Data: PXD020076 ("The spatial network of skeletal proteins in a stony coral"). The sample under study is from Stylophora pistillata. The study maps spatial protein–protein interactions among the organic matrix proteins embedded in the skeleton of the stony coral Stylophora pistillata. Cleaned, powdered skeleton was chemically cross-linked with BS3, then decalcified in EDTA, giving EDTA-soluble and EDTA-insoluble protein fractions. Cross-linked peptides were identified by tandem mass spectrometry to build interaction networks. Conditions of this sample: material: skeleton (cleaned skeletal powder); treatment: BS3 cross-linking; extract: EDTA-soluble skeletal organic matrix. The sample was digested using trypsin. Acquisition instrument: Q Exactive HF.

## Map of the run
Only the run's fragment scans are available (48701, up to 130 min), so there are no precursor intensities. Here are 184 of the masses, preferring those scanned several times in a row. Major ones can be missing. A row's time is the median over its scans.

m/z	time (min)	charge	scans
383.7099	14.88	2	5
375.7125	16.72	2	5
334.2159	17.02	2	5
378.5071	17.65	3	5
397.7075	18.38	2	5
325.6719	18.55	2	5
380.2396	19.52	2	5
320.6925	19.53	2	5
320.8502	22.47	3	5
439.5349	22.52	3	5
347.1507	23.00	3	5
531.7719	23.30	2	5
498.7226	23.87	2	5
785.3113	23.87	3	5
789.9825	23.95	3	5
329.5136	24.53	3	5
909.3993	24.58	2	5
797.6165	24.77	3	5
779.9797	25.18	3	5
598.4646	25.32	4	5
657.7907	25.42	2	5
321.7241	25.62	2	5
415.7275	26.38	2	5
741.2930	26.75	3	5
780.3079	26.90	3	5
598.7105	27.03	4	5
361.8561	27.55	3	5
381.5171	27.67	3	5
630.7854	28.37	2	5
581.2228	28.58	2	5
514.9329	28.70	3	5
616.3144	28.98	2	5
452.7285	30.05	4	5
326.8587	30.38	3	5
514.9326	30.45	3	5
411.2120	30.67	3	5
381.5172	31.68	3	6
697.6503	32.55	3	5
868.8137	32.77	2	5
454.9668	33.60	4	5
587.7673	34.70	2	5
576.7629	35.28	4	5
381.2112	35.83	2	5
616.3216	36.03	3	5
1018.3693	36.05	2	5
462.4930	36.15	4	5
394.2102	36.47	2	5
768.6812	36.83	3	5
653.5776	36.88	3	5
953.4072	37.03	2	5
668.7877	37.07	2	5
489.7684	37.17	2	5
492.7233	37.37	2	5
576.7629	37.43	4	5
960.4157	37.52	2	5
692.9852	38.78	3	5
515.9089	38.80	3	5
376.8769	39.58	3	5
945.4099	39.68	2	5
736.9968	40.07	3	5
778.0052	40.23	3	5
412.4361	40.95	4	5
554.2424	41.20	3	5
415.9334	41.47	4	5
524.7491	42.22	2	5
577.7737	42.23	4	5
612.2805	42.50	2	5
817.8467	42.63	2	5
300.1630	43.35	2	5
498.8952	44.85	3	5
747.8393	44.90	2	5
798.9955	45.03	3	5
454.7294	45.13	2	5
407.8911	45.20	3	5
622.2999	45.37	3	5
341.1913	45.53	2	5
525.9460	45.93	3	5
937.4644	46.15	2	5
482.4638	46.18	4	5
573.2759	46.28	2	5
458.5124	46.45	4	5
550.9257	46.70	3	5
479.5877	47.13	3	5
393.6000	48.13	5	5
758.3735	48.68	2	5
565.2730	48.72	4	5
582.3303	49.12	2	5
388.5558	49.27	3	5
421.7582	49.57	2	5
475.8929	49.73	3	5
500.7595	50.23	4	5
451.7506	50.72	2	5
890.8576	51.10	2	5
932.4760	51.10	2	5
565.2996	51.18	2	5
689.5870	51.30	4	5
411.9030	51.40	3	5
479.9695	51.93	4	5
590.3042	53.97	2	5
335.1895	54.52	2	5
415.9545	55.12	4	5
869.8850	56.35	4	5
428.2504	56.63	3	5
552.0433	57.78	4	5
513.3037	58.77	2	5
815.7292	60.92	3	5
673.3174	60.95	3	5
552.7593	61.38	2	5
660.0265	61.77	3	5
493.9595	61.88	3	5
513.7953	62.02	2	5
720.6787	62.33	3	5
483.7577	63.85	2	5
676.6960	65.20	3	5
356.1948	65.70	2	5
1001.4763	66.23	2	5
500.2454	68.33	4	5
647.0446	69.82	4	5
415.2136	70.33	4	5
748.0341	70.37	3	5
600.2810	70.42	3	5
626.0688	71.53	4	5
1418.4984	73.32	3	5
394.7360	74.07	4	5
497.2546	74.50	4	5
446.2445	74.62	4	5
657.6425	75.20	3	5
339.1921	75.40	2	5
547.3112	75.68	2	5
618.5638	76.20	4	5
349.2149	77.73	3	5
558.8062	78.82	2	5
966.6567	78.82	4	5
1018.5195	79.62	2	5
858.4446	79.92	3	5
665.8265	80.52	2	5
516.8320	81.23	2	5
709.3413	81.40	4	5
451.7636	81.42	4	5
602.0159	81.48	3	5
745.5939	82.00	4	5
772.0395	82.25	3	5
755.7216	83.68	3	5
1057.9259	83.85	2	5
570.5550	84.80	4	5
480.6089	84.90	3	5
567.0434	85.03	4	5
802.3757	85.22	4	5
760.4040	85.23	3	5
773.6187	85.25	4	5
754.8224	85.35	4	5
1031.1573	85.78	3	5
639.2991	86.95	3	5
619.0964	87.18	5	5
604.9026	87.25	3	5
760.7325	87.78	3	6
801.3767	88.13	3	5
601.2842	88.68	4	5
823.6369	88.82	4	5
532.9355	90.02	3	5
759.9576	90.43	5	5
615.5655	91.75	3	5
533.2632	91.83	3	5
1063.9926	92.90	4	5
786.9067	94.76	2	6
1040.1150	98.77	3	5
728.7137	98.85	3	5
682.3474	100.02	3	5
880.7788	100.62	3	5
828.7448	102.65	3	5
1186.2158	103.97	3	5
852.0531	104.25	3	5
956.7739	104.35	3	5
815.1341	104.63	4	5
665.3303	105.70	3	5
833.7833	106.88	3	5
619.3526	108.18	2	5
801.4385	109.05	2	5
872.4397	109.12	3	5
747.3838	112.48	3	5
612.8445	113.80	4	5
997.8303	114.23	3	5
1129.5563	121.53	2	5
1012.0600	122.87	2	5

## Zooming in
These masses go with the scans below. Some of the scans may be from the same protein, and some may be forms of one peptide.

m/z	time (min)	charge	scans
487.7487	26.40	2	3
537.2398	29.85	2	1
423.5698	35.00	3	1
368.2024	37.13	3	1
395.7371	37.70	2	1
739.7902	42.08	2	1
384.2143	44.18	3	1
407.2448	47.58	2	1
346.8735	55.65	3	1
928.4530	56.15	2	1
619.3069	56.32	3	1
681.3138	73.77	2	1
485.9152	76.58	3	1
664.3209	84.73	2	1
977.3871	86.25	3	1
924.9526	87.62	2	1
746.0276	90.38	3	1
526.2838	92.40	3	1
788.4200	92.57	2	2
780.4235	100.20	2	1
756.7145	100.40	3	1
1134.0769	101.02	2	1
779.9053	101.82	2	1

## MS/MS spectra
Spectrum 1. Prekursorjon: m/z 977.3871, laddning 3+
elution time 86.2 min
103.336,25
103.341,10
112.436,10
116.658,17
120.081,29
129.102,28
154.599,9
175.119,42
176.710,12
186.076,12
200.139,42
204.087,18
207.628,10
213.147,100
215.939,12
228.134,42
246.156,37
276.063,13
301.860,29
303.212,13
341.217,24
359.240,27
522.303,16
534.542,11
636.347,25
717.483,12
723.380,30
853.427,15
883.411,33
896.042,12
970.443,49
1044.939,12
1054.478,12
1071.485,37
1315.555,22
ID: NLLC[Carbamidomethyl]DFSDDC[Carbamidomethyl]GDNSDETSC[Carbamidomethyl]SDYLAR selected as M+1
Probability: 0.85
Marked peaks:
mz,ion
120.081,Imm-F
175.119,y1
200.139,a2
228.134,b2
246.156,y2
341.217,b3
359.240,y3
522.303,y4

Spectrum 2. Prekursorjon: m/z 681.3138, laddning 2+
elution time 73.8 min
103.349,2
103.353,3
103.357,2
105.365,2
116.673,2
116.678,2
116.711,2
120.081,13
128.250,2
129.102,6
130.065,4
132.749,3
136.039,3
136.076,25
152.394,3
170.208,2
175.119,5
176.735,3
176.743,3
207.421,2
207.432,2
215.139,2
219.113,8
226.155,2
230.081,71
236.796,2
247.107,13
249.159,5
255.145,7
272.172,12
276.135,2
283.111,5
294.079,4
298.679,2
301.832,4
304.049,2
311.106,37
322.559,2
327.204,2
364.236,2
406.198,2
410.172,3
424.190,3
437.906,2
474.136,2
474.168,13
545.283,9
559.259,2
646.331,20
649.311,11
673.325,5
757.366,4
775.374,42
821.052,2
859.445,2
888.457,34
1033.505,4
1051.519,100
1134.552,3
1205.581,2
ID: YM[Oxidation]YIETSWPR
Probability: 0.99
Marked peaks:
mz,ion
136.076,Imm-Y
175.119,y1
247.107,b2-CH4SO
255.145,y2-NH3
272.172,y2
283.111,a2
311.106,b2
406.198,YIE internal
410.172,b3-CH4SO
424.190,M[Oxidation]YI internal
474.168,b3
545.283,y4
646.331,y5
649.311,parent-CH4SO++
757.366,y6-H2O
775.374,y6
888.457,y7
1033.505,y8-H2O
1051.519,y8
1134.552,y9-CH4SO

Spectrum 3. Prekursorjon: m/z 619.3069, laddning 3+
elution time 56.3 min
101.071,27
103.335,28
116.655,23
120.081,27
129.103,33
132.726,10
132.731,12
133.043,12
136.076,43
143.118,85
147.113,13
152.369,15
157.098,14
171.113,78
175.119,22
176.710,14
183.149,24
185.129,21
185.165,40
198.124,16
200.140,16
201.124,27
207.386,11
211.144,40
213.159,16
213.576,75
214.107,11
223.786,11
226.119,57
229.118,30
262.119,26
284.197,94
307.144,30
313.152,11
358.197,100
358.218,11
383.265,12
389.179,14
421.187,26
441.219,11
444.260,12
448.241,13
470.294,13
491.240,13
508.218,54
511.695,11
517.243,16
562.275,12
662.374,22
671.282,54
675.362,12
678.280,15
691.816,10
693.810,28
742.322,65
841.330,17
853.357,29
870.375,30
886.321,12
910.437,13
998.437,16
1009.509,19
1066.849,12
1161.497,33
ID: AVLVSPQYQQAYSNC[Carbamidomethyl]K
Probability: 0.99
Marked peaks:
mz,ion
101.071,Imm-Q
129.103,y1-H2O
133.043,Imm-C(cam)
136.076,Imm-Y
143.118,a2
147.113,y1
171.113,b2
185.165,VL-CO internal
198.124,PQ-CO internal
213.159,VL internal
226.119,PQ internal
284.197,b3
307.144,y2
313.152,SPQ internal
383.265,b4
389.179,PQY internal
421.187,y3
470.294,b5
508.218,y4
517.243,PQYQ internal
671.282,y5
693.810,y11++
742.322,y6
853.357,y7-NH3
870.375,y7
998.437,y8
1161.497,y9

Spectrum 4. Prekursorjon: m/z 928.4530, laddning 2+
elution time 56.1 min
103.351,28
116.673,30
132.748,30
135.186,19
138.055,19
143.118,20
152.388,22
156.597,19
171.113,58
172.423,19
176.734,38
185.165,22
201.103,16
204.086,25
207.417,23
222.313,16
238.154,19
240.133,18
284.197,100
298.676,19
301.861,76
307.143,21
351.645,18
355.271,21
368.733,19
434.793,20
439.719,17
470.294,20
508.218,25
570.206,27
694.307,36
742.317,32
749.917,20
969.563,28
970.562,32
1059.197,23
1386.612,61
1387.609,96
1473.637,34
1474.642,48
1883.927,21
The same neutral mass as scan 3, in a different charge state and at about the same time. Shared peaks include scan 3's b2, b3, b5, y2, y4 and y6.
ID: AVLVSPQYQQAYSNC[Carbamidomethyl]K
Probability: 0.90
Marked peaks:
mz,ion
143.118,a2
171.113,b2
284.197,b3
307.143,y2
470.294,b5
508.218,y4
742.317,y6
1386.612,y11
1387.609,y11 13C
1473.637,y12
1474.642,y12 13C

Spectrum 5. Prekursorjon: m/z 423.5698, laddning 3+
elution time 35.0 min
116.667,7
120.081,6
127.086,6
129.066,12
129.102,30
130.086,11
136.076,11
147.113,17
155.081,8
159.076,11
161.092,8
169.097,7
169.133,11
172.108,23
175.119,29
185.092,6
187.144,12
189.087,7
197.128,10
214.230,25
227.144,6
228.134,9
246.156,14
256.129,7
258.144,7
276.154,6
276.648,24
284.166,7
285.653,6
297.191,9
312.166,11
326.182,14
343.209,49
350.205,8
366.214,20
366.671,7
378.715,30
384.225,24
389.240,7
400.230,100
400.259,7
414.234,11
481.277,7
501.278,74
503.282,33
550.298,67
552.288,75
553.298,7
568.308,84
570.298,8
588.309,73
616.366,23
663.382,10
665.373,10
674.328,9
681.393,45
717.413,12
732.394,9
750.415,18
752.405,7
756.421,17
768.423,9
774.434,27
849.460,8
ID: KGPTPSLSTGPAR
Probability: 0.99
Marked peaks:
mz,ion
127.086,GP-CO internal
155.081,GP internal
159.076,TG internal
161.092,ST-CO internal
169.097,b2-NH3
172.108,y3++
175.119,y1
185.092,PS internal
189.087,ST internal
246.156,y2
256.129,GPT internal
285.653,y6-H2O++
326.182,y3-NH3
343.209,y3
366.214,b4-H2O
384.225,b4
400.230,y4
481.277,b5
501.278,y5
550.298,b6-H2O
568.308,b6
570.298,y6-H2O
588.309,y6
663.382,b7-H2O
681.393,b7
750.415,b8-H2O
768.423,b8

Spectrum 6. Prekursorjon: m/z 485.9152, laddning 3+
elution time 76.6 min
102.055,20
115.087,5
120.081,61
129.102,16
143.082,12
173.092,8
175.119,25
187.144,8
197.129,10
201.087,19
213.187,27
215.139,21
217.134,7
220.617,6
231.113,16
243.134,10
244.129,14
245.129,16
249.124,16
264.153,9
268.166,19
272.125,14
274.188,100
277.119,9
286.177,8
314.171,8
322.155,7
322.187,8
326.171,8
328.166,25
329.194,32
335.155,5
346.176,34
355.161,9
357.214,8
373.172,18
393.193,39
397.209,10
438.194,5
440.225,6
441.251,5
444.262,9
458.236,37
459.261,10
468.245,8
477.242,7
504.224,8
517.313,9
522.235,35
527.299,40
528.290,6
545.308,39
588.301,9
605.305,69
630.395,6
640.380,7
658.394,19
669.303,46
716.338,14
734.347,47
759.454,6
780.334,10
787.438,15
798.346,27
ID: KAPFTIEFEAM[Oxidation]R
Probability: 0.99
Marked peaks:
mz,ion
102.055,Imm-E
120.081,Imm-F
175.119,y1
264.153,b5-H2O++
322.155,y2
328.166,PFT-H2O internal
329.194,y3-CH4SO
335.155,y5++
346.176,PFT internal
393.193,y3
444.262,b4
458.236,y4-CH4SO
459.261,PFTI internal
504.224,y4-H2O
517.313,a5
522.235,y4
527.299,b5-H2O
545.308,b5
588.301,PFTIE internal
605.305,y5-CH4SO
630.395,a6
640.380,b6-H2O
658.394,b6
669.303,y5
734.347,y6-CH4SO
780.334,y6-H2O
787.438,b7
798.346,y6

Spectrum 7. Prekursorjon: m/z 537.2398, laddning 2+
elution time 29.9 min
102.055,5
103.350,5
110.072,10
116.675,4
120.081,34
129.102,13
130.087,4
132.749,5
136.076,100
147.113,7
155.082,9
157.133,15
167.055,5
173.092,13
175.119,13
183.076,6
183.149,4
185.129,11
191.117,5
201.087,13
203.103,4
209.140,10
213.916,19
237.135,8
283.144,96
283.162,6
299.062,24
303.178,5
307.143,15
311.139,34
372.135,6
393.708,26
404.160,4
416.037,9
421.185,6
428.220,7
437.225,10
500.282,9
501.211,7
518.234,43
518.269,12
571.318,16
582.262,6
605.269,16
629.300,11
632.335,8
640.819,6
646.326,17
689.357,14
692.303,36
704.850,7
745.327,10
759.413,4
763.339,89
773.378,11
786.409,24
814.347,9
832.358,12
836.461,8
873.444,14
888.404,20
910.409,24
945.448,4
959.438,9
ID: YFASSPNC[Carbamidomethyl]K
Probability: 0.99
Marked peaks:
mz,ion
120.081,Imm-F
129.102,y1-H2O
130.087,y1-NH3
136.076,Imm-Y
147.113,y1
283.144,a2
307.143,y2
311.139,b2
372.135,PNC[Carbamidomethyl] internal
404.160,y3-NH3
421.185,y3
501.211,y4-NH3
518.234,y4
605.269,y5
692.303,y6
745.327,y7-H2O
763.339,y7
910.409,y8

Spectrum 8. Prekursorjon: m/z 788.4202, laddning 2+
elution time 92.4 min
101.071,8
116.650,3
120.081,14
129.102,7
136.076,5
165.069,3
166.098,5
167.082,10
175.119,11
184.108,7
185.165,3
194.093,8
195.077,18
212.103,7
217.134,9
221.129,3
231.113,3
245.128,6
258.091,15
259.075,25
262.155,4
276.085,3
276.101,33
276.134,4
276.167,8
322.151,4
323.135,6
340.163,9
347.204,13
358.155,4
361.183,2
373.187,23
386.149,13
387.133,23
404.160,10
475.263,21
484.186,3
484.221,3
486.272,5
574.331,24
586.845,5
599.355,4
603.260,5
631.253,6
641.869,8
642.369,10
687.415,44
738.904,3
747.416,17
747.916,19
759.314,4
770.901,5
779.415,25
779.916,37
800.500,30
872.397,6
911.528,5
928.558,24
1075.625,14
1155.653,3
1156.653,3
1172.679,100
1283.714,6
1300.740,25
ID: QM[Oxidation]QPFQILVQATR
Probability: 0.99
Marked peaks:
mz,ion
101.071,a1
120.081,Imm-F
175.119,y1
212.103,b2-CH4SO
217.134,PF-CO internal
245.128,PF internal
258.091,b2-H2O
259.075,b2-NH3
276.101,b2
276.134,FQ internal
276.167,y2
340.163,b3-CH4SO
347.204,y3
373.187,QPF internal
386.149,b3-H2O
387.133,b3-NH3
404.160,b3
475.263,y4
484.186,b4-NH3
486.272,PFQI internal
574.331,y5
586.845,y10++
599.355,PFQIL internal
631.253,b5-NH3
641.869,y11-H2O++
642.369,y11-H2O++ 13C
687.415,y6
759.314,b6-NH3
779.415,parent-H2O++
779.916,parent-H2O++ 13C
800.500,y7
872.397,b7-NH3
911.528,y8-NH3
928.558,y8
1075.625,y9
1155.653,y10-NH3
1156.653,y10-NH3 13C
1172.679,y10
1283.714,y11-NH3
1300.740,y11

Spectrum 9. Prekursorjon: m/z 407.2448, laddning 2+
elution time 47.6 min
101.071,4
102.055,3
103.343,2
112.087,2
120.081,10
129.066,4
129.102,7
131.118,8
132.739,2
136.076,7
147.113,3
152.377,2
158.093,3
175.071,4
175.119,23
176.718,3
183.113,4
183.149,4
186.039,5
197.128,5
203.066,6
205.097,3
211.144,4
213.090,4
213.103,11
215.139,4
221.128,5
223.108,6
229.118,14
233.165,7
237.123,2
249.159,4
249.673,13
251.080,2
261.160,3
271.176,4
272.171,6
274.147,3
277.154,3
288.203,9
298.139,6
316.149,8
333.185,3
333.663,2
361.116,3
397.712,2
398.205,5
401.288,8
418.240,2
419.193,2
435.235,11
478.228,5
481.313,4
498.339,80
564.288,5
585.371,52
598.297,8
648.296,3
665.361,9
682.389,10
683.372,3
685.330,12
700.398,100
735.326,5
ID: LN[Deamidated]SPILR
Probability: 0.99
Marked peaks:
mz,ion
112.087,Imm-R-NH3
158.093,y1-NH3
175.071,N[Deamidated]S-CO internal
175.119,y1
183.149,PI-CO internal
203.066,N[Deamidated]S internal
211.144,PI internal
229.118,b2
249.673,y4++
271.176,y2-NH3
288.203,y2
298.139,b3-H2O
316.149,b3
401.288,y3
481.313,y4-NH3
498.339,y4
585.371,y5
682.389,y6-H2O
683.372,y6-NH3
700.398,y6

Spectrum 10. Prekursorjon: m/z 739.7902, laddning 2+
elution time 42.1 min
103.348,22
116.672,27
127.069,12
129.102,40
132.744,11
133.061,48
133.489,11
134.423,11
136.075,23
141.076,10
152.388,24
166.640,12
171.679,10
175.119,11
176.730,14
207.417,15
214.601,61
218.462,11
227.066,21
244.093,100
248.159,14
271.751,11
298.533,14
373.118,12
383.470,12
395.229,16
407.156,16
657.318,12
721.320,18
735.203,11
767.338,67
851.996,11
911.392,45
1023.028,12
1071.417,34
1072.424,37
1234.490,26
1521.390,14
ID: DQYC[Carbamidomethyl]GSPC[Carbamidomethyl]DFTK selected as M+1
Probability: 0.99
Marked peaks:
mz,ion
129.102,y1-H2O
136.075,Imm-Y
227.066,b2-NH3
244.093,b2
248.159,y2
373.118,PC[Carbamidomethyl]D internal
395.229,y3
407.156,b3
767.338,y6
911.392,y8
1071.417,y9
1072.424,y9 13C
1234.490,y10

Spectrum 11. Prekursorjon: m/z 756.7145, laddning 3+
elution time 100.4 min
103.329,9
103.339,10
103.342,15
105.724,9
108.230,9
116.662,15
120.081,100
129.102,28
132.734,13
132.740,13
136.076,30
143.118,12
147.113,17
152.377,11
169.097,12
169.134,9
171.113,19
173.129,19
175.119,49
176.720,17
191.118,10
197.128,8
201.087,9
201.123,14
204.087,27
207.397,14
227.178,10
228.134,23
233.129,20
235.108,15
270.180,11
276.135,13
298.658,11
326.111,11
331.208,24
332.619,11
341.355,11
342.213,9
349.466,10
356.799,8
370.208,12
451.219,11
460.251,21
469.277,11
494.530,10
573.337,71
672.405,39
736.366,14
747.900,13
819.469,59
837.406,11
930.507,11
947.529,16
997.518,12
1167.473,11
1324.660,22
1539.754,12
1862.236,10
ID: GLVQAPYSQN[Deamidated]DFQFVIEGVR
Probability: 0.85
Marked peaks:
mz,ion
120.081,Imm-F
136.076,Imm-Y
143.118,a2
169.097,AP internal
171.113,b2
175.119,y1
228.134,VQ internal
270.180,b3
276.135,FQ internal
331.208,y3
460.251,y4
469.277,b5
573.337,y5
672.405,y6
819.469,y7
930.507,y8-NH3
947.529,y8
1324.660,y11
1539.754,y13

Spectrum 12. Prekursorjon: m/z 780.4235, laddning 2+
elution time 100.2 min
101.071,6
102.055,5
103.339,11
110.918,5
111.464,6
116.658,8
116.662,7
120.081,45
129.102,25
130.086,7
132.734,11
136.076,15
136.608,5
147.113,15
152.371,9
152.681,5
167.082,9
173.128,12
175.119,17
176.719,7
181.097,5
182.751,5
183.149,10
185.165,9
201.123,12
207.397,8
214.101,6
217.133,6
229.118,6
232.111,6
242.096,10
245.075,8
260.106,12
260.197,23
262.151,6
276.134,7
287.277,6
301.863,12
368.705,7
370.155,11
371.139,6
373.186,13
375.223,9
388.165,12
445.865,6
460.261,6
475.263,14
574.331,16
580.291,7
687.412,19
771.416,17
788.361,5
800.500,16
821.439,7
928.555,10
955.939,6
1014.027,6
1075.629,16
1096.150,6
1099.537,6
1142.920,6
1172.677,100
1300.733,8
Against scan 8, the neutral mass is about 15.99 Da lighter. Shared peaks include that scan's y4, y5, y6, y7, y8, y9, y10 and y11. Moved by the same mass: that scan's b2 to 260.106, b3 to 388.165.
ID: QMQPFQILVQATR
Probability: 0.99
Marked peaks:
mz,ion
101.071,a1
120.081,Imm-F
175.119,y1
232.111,a2
242.096,b2-H2O
260.106,b2
276.134,FQ internal
370.155,b3-H2O
371.139,b3-NH3
373.186,QPF internal
388.165,b3
475.263,y4
574.331,y5
687.412,y6
771.416,parent-H2O++
800.500,y7
928.555,y8
1075.629,y9
1172.677,y10
1300.733,y11

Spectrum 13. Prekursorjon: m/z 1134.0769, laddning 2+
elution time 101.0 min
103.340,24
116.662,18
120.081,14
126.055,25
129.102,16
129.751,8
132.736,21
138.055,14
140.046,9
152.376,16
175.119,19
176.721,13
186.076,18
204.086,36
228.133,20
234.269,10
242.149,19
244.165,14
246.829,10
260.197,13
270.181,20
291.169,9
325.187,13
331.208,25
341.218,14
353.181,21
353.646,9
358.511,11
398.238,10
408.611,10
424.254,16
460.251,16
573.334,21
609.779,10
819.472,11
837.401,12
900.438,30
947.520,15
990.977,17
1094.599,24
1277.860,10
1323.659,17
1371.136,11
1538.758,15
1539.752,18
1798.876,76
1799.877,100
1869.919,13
Against scan 11, this peptide measures about 0.98 Da lighter. Recurring here: scan 11's b3, y1, y3, y4, y5, y7 and y8. Moved by the same mass: scan 11's y11 to 1323.659, y13 to 1538.758.
ID: GLVQAPYSQNDFQFVIEGVR
Probability: 0.99
Marked peaks:
mz,ion
120.081,Imm-F
175.119,y1
270.181,b3
331.208,y3
341.218,LVQ internal
398.238,b4
460.251,y4
573.334,y5
819.472,y7
947.520,y8
990.977,y17-NH3++
1094.599,y9
1323.659,y11
1538.758,y13
1539.752,y13 13C
1798.876,y15
1799.877,y15 13C
1869.919,y16

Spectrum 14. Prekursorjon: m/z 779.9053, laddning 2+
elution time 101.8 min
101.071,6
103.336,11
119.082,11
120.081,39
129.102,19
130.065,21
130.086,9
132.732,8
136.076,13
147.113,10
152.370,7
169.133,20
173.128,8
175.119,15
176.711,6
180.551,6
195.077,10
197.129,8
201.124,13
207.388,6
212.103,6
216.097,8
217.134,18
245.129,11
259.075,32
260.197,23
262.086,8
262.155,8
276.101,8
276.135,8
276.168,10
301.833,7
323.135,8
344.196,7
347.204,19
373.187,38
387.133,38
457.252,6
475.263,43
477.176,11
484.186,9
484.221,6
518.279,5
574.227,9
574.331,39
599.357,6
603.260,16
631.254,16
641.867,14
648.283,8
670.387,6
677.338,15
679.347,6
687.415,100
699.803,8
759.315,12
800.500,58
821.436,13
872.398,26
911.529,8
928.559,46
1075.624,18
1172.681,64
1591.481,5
Compared with scan 8, this peptide measures about 17.03 Da lighter. The peaks in common include scan 8's y3, y4, y5, y6, y7, y8, y9 and y10. Moved by the same mass: scan 8's b2 to 259.075, b3 to 387.133.
ID: [Gln->pyro-Glu]-QM[Oxidation]QPFQILVQATR
Probability: 0.99
Marked peaks:
mz,ion
101.071,Imm-Q
120.081,Imm-F
175.119,y1
195.077,b2-CH4SO
217.134,PF-CO internal
245.129,PF internal
259.075,b2
276.101,M[Oxidation]Q internal
276.135,FQ internal
276.168,y2
323.135,b3-CH4SO
347.204,y3
373.187,QPF internal
387.133,b3
457.252,y4-H2O
475.263,y4
484.186,b4
574.331,y5
599.357,PFQIL internal
603.260,a5
631.254,b5
641.867,y11-H2O++
670.387,y6-NH3
687.415,y6
759.315,b6
800.500,y7
872.398,b7
911.529,y8-NH3
928.559,y8
1075.624,y9
1172.681,y10

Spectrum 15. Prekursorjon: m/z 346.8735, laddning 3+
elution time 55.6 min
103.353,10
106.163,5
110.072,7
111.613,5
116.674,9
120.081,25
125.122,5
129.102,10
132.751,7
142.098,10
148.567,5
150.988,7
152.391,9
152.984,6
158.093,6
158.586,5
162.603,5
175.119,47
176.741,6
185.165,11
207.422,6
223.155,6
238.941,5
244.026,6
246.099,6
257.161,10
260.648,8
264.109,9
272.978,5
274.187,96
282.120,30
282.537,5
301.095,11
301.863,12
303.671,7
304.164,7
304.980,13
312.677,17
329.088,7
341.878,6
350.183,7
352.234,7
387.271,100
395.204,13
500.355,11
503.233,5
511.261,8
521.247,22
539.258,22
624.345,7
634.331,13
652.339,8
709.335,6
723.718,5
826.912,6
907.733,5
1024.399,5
ID: GSHIGSLLVR
Probability: 0.99
Marked peaks:
mz,ion
110.072,Imm-H
158.093,y1-NH3
175.119,y1
257.161,y2-NH3
264.109,b3-H2O
274.187,y2
282.120,b3
387.271,y3
395.204,b4
500.355,y4
511.261,a6
521.247,b6-H2O
539.258,b6
624.345,a7
634.331,b7-H2O
652.339,b7

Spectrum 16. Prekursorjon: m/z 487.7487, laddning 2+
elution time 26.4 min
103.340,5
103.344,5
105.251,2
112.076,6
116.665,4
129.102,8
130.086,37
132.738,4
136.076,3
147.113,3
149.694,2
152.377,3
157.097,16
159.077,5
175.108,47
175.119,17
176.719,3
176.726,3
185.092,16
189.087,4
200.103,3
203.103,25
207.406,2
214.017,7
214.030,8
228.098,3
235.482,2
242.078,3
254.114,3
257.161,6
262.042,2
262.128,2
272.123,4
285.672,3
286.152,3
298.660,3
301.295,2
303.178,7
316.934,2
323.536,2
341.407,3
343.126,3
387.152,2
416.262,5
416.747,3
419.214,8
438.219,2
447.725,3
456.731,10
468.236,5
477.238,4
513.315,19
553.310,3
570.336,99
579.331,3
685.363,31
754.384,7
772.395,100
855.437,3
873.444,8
ID: TTSDGPLQR
Probability: 0.99
Marked peaks:
mz,ion
175.108,a2
175.119,y1
185.092,b2-H2O
189.087,TS internal
203.103,b2
257.161,y4++
272.123,b3-H2O
285.672,y5++
286.152,y2-NH3
303.178,y2
387.152,b4-H2O
416.262,y3
513.315,y4
553.310,y5-NH3
570.336,y5
685.363,y6
754.384,y7-H2O
772.395,y7
855.437,y8-H2O
873.444,y8

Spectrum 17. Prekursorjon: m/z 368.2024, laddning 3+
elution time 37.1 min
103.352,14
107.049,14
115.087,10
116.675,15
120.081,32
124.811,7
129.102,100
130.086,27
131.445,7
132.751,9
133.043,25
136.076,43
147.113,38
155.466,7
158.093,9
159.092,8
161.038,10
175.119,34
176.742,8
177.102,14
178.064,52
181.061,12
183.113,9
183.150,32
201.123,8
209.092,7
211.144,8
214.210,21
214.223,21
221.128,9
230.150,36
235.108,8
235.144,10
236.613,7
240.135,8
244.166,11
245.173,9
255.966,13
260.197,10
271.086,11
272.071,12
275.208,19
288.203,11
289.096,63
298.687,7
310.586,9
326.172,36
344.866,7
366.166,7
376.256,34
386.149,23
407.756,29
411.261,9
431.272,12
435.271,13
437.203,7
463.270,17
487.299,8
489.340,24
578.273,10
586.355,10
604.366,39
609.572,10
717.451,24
ID: C[Carbamidomethyl]QPLDITKK
Probability: 0.99
Marked peaks:
mz,ion
129.102,y1-H2O
130.086,y1-NH3
133.043,a1
147.113,y1
245.173,y4++
271.086,b2-H2O
272.071,b2-NH3
275.208,y2
289.096,b2
326.172,PLD internal
376.256,y3
386.149,b3
407.756,y7++
463.270,y8-NH3++
489.340,y4
586.355,y5-H2O
604.366,y5
717.451,y6

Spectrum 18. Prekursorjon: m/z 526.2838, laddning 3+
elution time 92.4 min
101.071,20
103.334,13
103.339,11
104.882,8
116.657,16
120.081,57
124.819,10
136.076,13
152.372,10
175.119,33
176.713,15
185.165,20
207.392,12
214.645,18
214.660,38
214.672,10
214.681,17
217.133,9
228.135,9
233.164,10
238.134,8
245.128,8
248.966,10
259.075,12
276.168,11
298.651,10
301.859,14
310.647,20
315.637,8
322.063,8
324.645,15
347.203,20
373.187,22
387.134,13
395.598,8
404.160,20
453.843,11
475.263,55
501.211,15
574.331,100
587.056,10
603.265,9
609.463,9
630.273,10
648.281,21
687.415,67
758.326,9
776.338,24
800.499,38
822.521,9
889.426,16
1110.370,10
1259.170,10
ID: QM[Oxidation]QPFQILVQATR selected as M+1
Probability: 0.99
Marked peaks:
mz,ion
101.071,a1
120.081,Imm-F
175.119,y1
217.133,PF-CO internal
228.135,VQ internal
238.134,y4++
245.128,PF internal
259.075,b2-NH3
276.168,y2
347.203,y3
373.187,QPF internal
387.134,b3-NH3
404.160,b3
475.263,y4
501.211,b4
574.331,y5
630.273,b5-H2O
648.281,b5
687.415,y6
758.326,b6-H2O
776.338,b6
800.499,y7
889.426,b7

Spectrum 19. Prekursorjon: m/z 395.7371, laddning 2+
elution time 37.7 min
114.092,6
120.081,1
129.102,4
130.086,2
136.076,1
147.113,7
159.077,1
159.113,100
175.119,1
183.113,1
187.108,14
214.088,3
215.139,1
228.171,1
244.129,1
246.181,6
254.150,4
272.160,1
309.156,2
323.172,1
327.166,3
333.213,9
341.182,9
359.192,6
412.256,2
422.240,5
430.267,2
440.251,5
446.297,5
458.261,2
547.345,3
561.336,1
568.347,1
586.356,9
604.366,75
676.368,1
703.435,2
ID: SVGTLSVK
Probability: 0.99
Marked peaks:
mz,ion
129.102,y1-H2O
130.086,y1-NH3
147.113,y1
159.077,GT internal
159.113,a2
187.108,b2
215.139,y4-NH3++
228.171,y2-H2O
244.129,b3
246.181,y2
254.150,GTL-H2O internal
272.160,GTL internal
327.166,b4-H2O
333.213,y3
359.192,GTLS internal
430.267,a5
440.251,b5-H2O
446.297,y4
458.261,b5
547.345,y5
586.356,y6-H2O
604.366,y6
703.435,y7

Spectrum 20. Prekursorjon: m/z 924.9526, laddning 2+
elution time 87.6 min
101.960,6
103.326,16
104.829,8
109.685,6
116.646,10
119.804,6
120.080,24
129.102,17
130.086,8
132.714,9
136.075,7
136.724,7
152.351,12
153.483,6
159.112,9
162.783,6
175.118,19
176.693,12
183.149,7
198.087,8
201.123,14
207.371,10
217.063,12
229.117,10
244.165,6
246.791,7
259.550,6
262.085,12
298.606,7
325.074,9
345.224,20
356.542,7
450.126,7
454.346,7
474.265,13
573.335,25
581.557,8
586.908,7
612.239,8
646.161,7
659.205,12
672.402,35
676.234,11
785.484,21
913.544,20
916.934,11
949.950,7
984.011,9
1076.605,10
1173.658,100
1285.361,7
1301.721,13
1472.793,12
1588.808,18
ID: M[Oxidation]NN[Deamidated]GNQPYQIVVEAVR
Probability: 0.90
Marked peaks:
mz,ion
136.075,Imm-Y
175.118,y1
198.087,b2-CH4SO
201.123,VE-CO internal
229.117,VE internal
262.085,b2
345.224,y3
474.265,y4
573.335,y5
612.239,b6-CH4SO
659.205,b6-NH3
672.402,y6
676.234,b6
785.484,y7
913.544,y8
1076.605,y9
1173.658,y10
1301.721,y11
1472.793,y13

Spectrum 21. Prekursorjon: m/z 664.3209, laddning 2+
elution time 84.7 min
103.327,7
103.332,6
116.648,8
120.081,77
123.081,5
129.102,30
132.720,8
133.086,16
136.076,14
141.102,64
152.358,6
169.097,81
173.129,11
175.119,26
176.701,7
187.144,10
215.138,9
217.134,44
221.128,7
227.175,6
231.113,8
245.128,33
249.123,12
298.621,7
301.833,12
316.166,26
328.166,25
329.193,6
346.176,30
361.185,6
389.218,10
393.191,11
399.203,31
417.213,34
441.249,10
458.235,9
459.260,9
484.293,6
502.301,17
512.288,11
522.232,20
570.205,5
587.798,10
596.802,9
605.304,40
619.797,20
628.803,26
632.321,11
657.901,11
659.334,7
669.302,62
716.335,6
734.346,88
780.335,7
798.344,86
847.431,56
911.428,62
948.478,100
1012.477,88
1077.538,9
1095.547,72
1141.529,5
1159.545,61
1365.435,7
Relative to scan 6, this peptide measures about 128.10 Da lighter. The peaks in common include that scan's y1, y3, y4, y5 and y6. Shifted by that mass: that scan's b4 to 316.166 (b3 here), b5 to 417.213 (b4 here), b7 to 659.334 (b6 here).
ID: APFTIEFEAM[Oxidation]R
Probability: 0.99
Marked peaks:
mz,ion
120.081,Imm-F
141.102,a2
169.097,b2
175.119,y1
187.144,TI-CO internal
215.138,TI internal
217.134,PF-CO internal
221.128,FT-CO internal
231.113,FT-H2O internal
245.128,PF internal
249.123,FT internal
316.166,b3
328.166,PFT-H2O internal
329.193,y3-CH4SO
346.176,PFT internal
389.218,a4
393.191,y3
399.203,b4-H2O
417.213,b4
458.235,y4-CH4SO
459.260,PFTI internal
512.288,b5-H2O
522.232,y4
596.802,y10-CH4SO++
605.304,y5-CH4SO
619.797,y10-H2O++
628.803,y10++
632.321,parent-CH4SO++
659.334,b6
669.302,y5
734.346,y6-CH4SO
780.335,y6-H2O
798.344,y6
847.431,y7-CH4SO
911.428,y7
948.478,y8-CH4SO
1012.477,y8
1095.547,y9-CH4SO
1141.529,y9-H2O
1159.545,y9

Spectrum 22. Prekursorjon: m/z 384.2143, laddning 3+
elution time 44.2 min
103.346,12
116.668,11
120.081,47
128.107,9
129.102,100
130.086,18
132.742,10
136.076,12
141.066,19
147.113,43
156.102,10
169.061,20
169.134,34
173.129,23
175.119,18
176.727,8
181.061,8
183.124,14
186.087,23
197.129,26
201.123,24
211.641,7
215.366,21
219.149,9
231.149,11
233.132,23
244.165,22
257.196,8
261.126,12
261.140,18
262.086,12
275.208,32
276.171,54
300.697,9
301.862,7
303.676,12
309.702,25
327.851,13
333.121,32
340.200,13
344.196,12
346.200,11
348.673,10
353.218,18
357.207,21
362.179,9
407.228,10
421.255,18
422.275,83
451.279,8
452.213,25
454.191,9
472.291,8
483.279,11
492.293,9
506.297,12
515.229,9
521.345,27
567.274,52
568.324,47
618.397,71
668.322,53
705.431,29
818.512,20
ID: ANM[Oxidation]LSPVFKK
Probability: 0.99
Marked peaks:
mz,ion
120.081,Imm-F
129.102,y1-H2O
130.086,y1-NH3
147.113,y1
169.061,b2-NH3
186.087,b2
211.641,y3++
257.196,y2-H2O
275.208,y2
309.702,y5++
333.121,b3
344.196,PVF internal
353.218,y6++
422.275,y3
451.279,y8-CH4SO++
472.291,PVFK internal
483.279,y8++
515.229,b5-H2O
521.345,y4
618.397,y5
705.431,y6
818.512,y7

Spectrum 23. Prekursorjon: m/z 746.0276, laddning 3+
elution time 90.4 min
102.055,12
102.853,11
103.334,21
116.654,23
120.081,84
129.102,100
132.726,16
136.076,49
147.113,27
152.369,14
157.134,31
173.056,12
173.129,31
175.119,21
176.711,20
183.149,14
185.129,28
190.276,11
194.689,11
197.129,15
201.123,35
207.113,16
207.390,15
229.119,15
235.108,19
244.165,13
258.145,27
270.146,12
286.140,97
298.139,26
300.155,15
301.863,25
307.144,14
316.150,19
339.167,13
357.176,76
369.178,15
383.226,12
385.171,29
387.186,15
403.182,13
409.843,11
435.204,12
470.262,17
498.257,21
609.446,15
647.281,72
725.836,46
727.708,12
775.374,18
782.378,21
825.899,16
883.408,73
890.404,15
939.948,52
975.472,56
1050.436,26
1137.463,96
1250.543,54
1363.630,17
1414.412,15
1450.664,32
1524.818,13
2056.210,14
ID: GDIAIDSISLLSC[Carbamidomethyl]DKPDQC[Carbamidomethyl]K selected as M+1
Probability: 0.99
Marked peaks:
mz,ion
129.102,y1-H2O
147.113,y1
157.134,IA-CO internal
173.056,b2
173.129,SI-CO internal
185.129,IA internal
201.123,SI internal
229.119,DI internal
258.145,a3
286.140,b3
298.139,IDS-H2O internal
300.155,DIA internal
307.144,y2
316.150,IDS internal
339.167,b4-H2O
357.176,b4
387.186,AIDS internal
403.182,DSIS internal
435.204,y3
470.262,b5
647.281,y5
725.836,y12++
775.374,y6
782.378,y13++
825.899,y14++
883.408,y15++
890.404,y7
939.948,y16++
975.472,y17++
1050.436,y8
1137.463,y9
1250.543,y10
1363.630,y11
1450.664,y12

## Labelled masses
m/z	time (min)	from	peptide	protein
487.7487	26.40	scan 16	TTSDGPLQR	MALRD1
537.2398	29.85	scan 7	YFASSPNC[Carbamidomethyl]K	MALRD1
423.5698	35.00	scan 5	KGPTPSLSTGPAR	MALRD1
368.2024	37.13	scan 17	C[Carbamidomethyl]QPLDITKK	MALRD1
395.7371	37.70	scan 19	SVGTLSVK	MALRD1
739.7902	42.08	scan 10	DQYC[Carbamidomethyl]GSPC[Carbamidomethyl]DFTK selected as M+1	MALRD1
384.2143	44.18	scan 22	ANM[Oxidation]LSPVFKK	MALRD1
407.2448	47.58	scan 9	LN[Deamidated]SPILR	MALRD1
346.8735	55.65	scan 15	GSHIGSLLVR	MALRD1
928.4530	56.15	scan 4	AVLVSPQYQQAYSNC[Carbamidomethyl]K	MALRD1
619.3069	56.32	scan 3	AVLVSPQYQQAYSNC[Carbamidomethyl]K	MALRD1
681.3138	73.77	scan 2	YM[Oxidation]YIETSWPR	MALRD1
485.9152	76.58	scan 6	KAPFTIEFEAM[Oxidation]R	MALRD1
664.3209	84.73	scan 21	APFTIEFEAM[Oxidation]R	MALRD1
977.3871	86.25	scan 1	NLLC[Carbamidomethyl]DFSDDC[Carbamidomethyl]GDNSDETSC[Carbamidomethyl]SDYLAR selected as M+1	MALRD1
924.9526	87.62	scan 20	M[Oxidation]NN[Deamidated]GNQPYQIVVEAVR	MALRD1
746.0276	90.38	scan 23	GDIAIDSISLLSC[Carbamidomethyl]DKPDQC[Carbamidomethyl]K selected as M+1	MALRD1
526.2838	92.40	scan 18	QM[Oxidation]QPFQILVQATR selected as M+1	MALRD1
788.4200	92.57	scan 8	QM[Oxidation]QPFQILVQATR	MALRD1
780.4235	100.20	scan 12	QMQPFQILVQATR	MALRD1
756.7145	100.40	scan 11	GLVQAPYSQN[Deamidated]DFQFVIEGVR	MALRD1
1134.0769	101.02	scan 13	GLVQAPYSQNDFQFVIEGVR	MALRD1
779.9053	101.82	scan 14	[Gln->pyro-Glu]-QM[Oxidation]QPFQILVQATR	MALRD1

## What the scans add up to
- Scans 1, 2, 3, 4, 5, 6, 7, 8, 9, 10, 11, 12, 13, 14, 15, 16, 17, 18, 19, 20, 21, 22 and 23: 18 peptides of MAM and LDL-receptor class A domain-containing protein 1 (MALRD1, A0A2B4S394). These scans cover residues 6660-6671, 6726-6741, 6791-6802, 6808-6827, 6846-6870, 6894-6906, 6964-6972, 6991-7006, 7151-7160, 7215-7227, 7337-7346, 7542-7549, 7610-7618, 7726-7732, 7748-7757, 7785-7804 and 7958-7966 of its 9565 residues.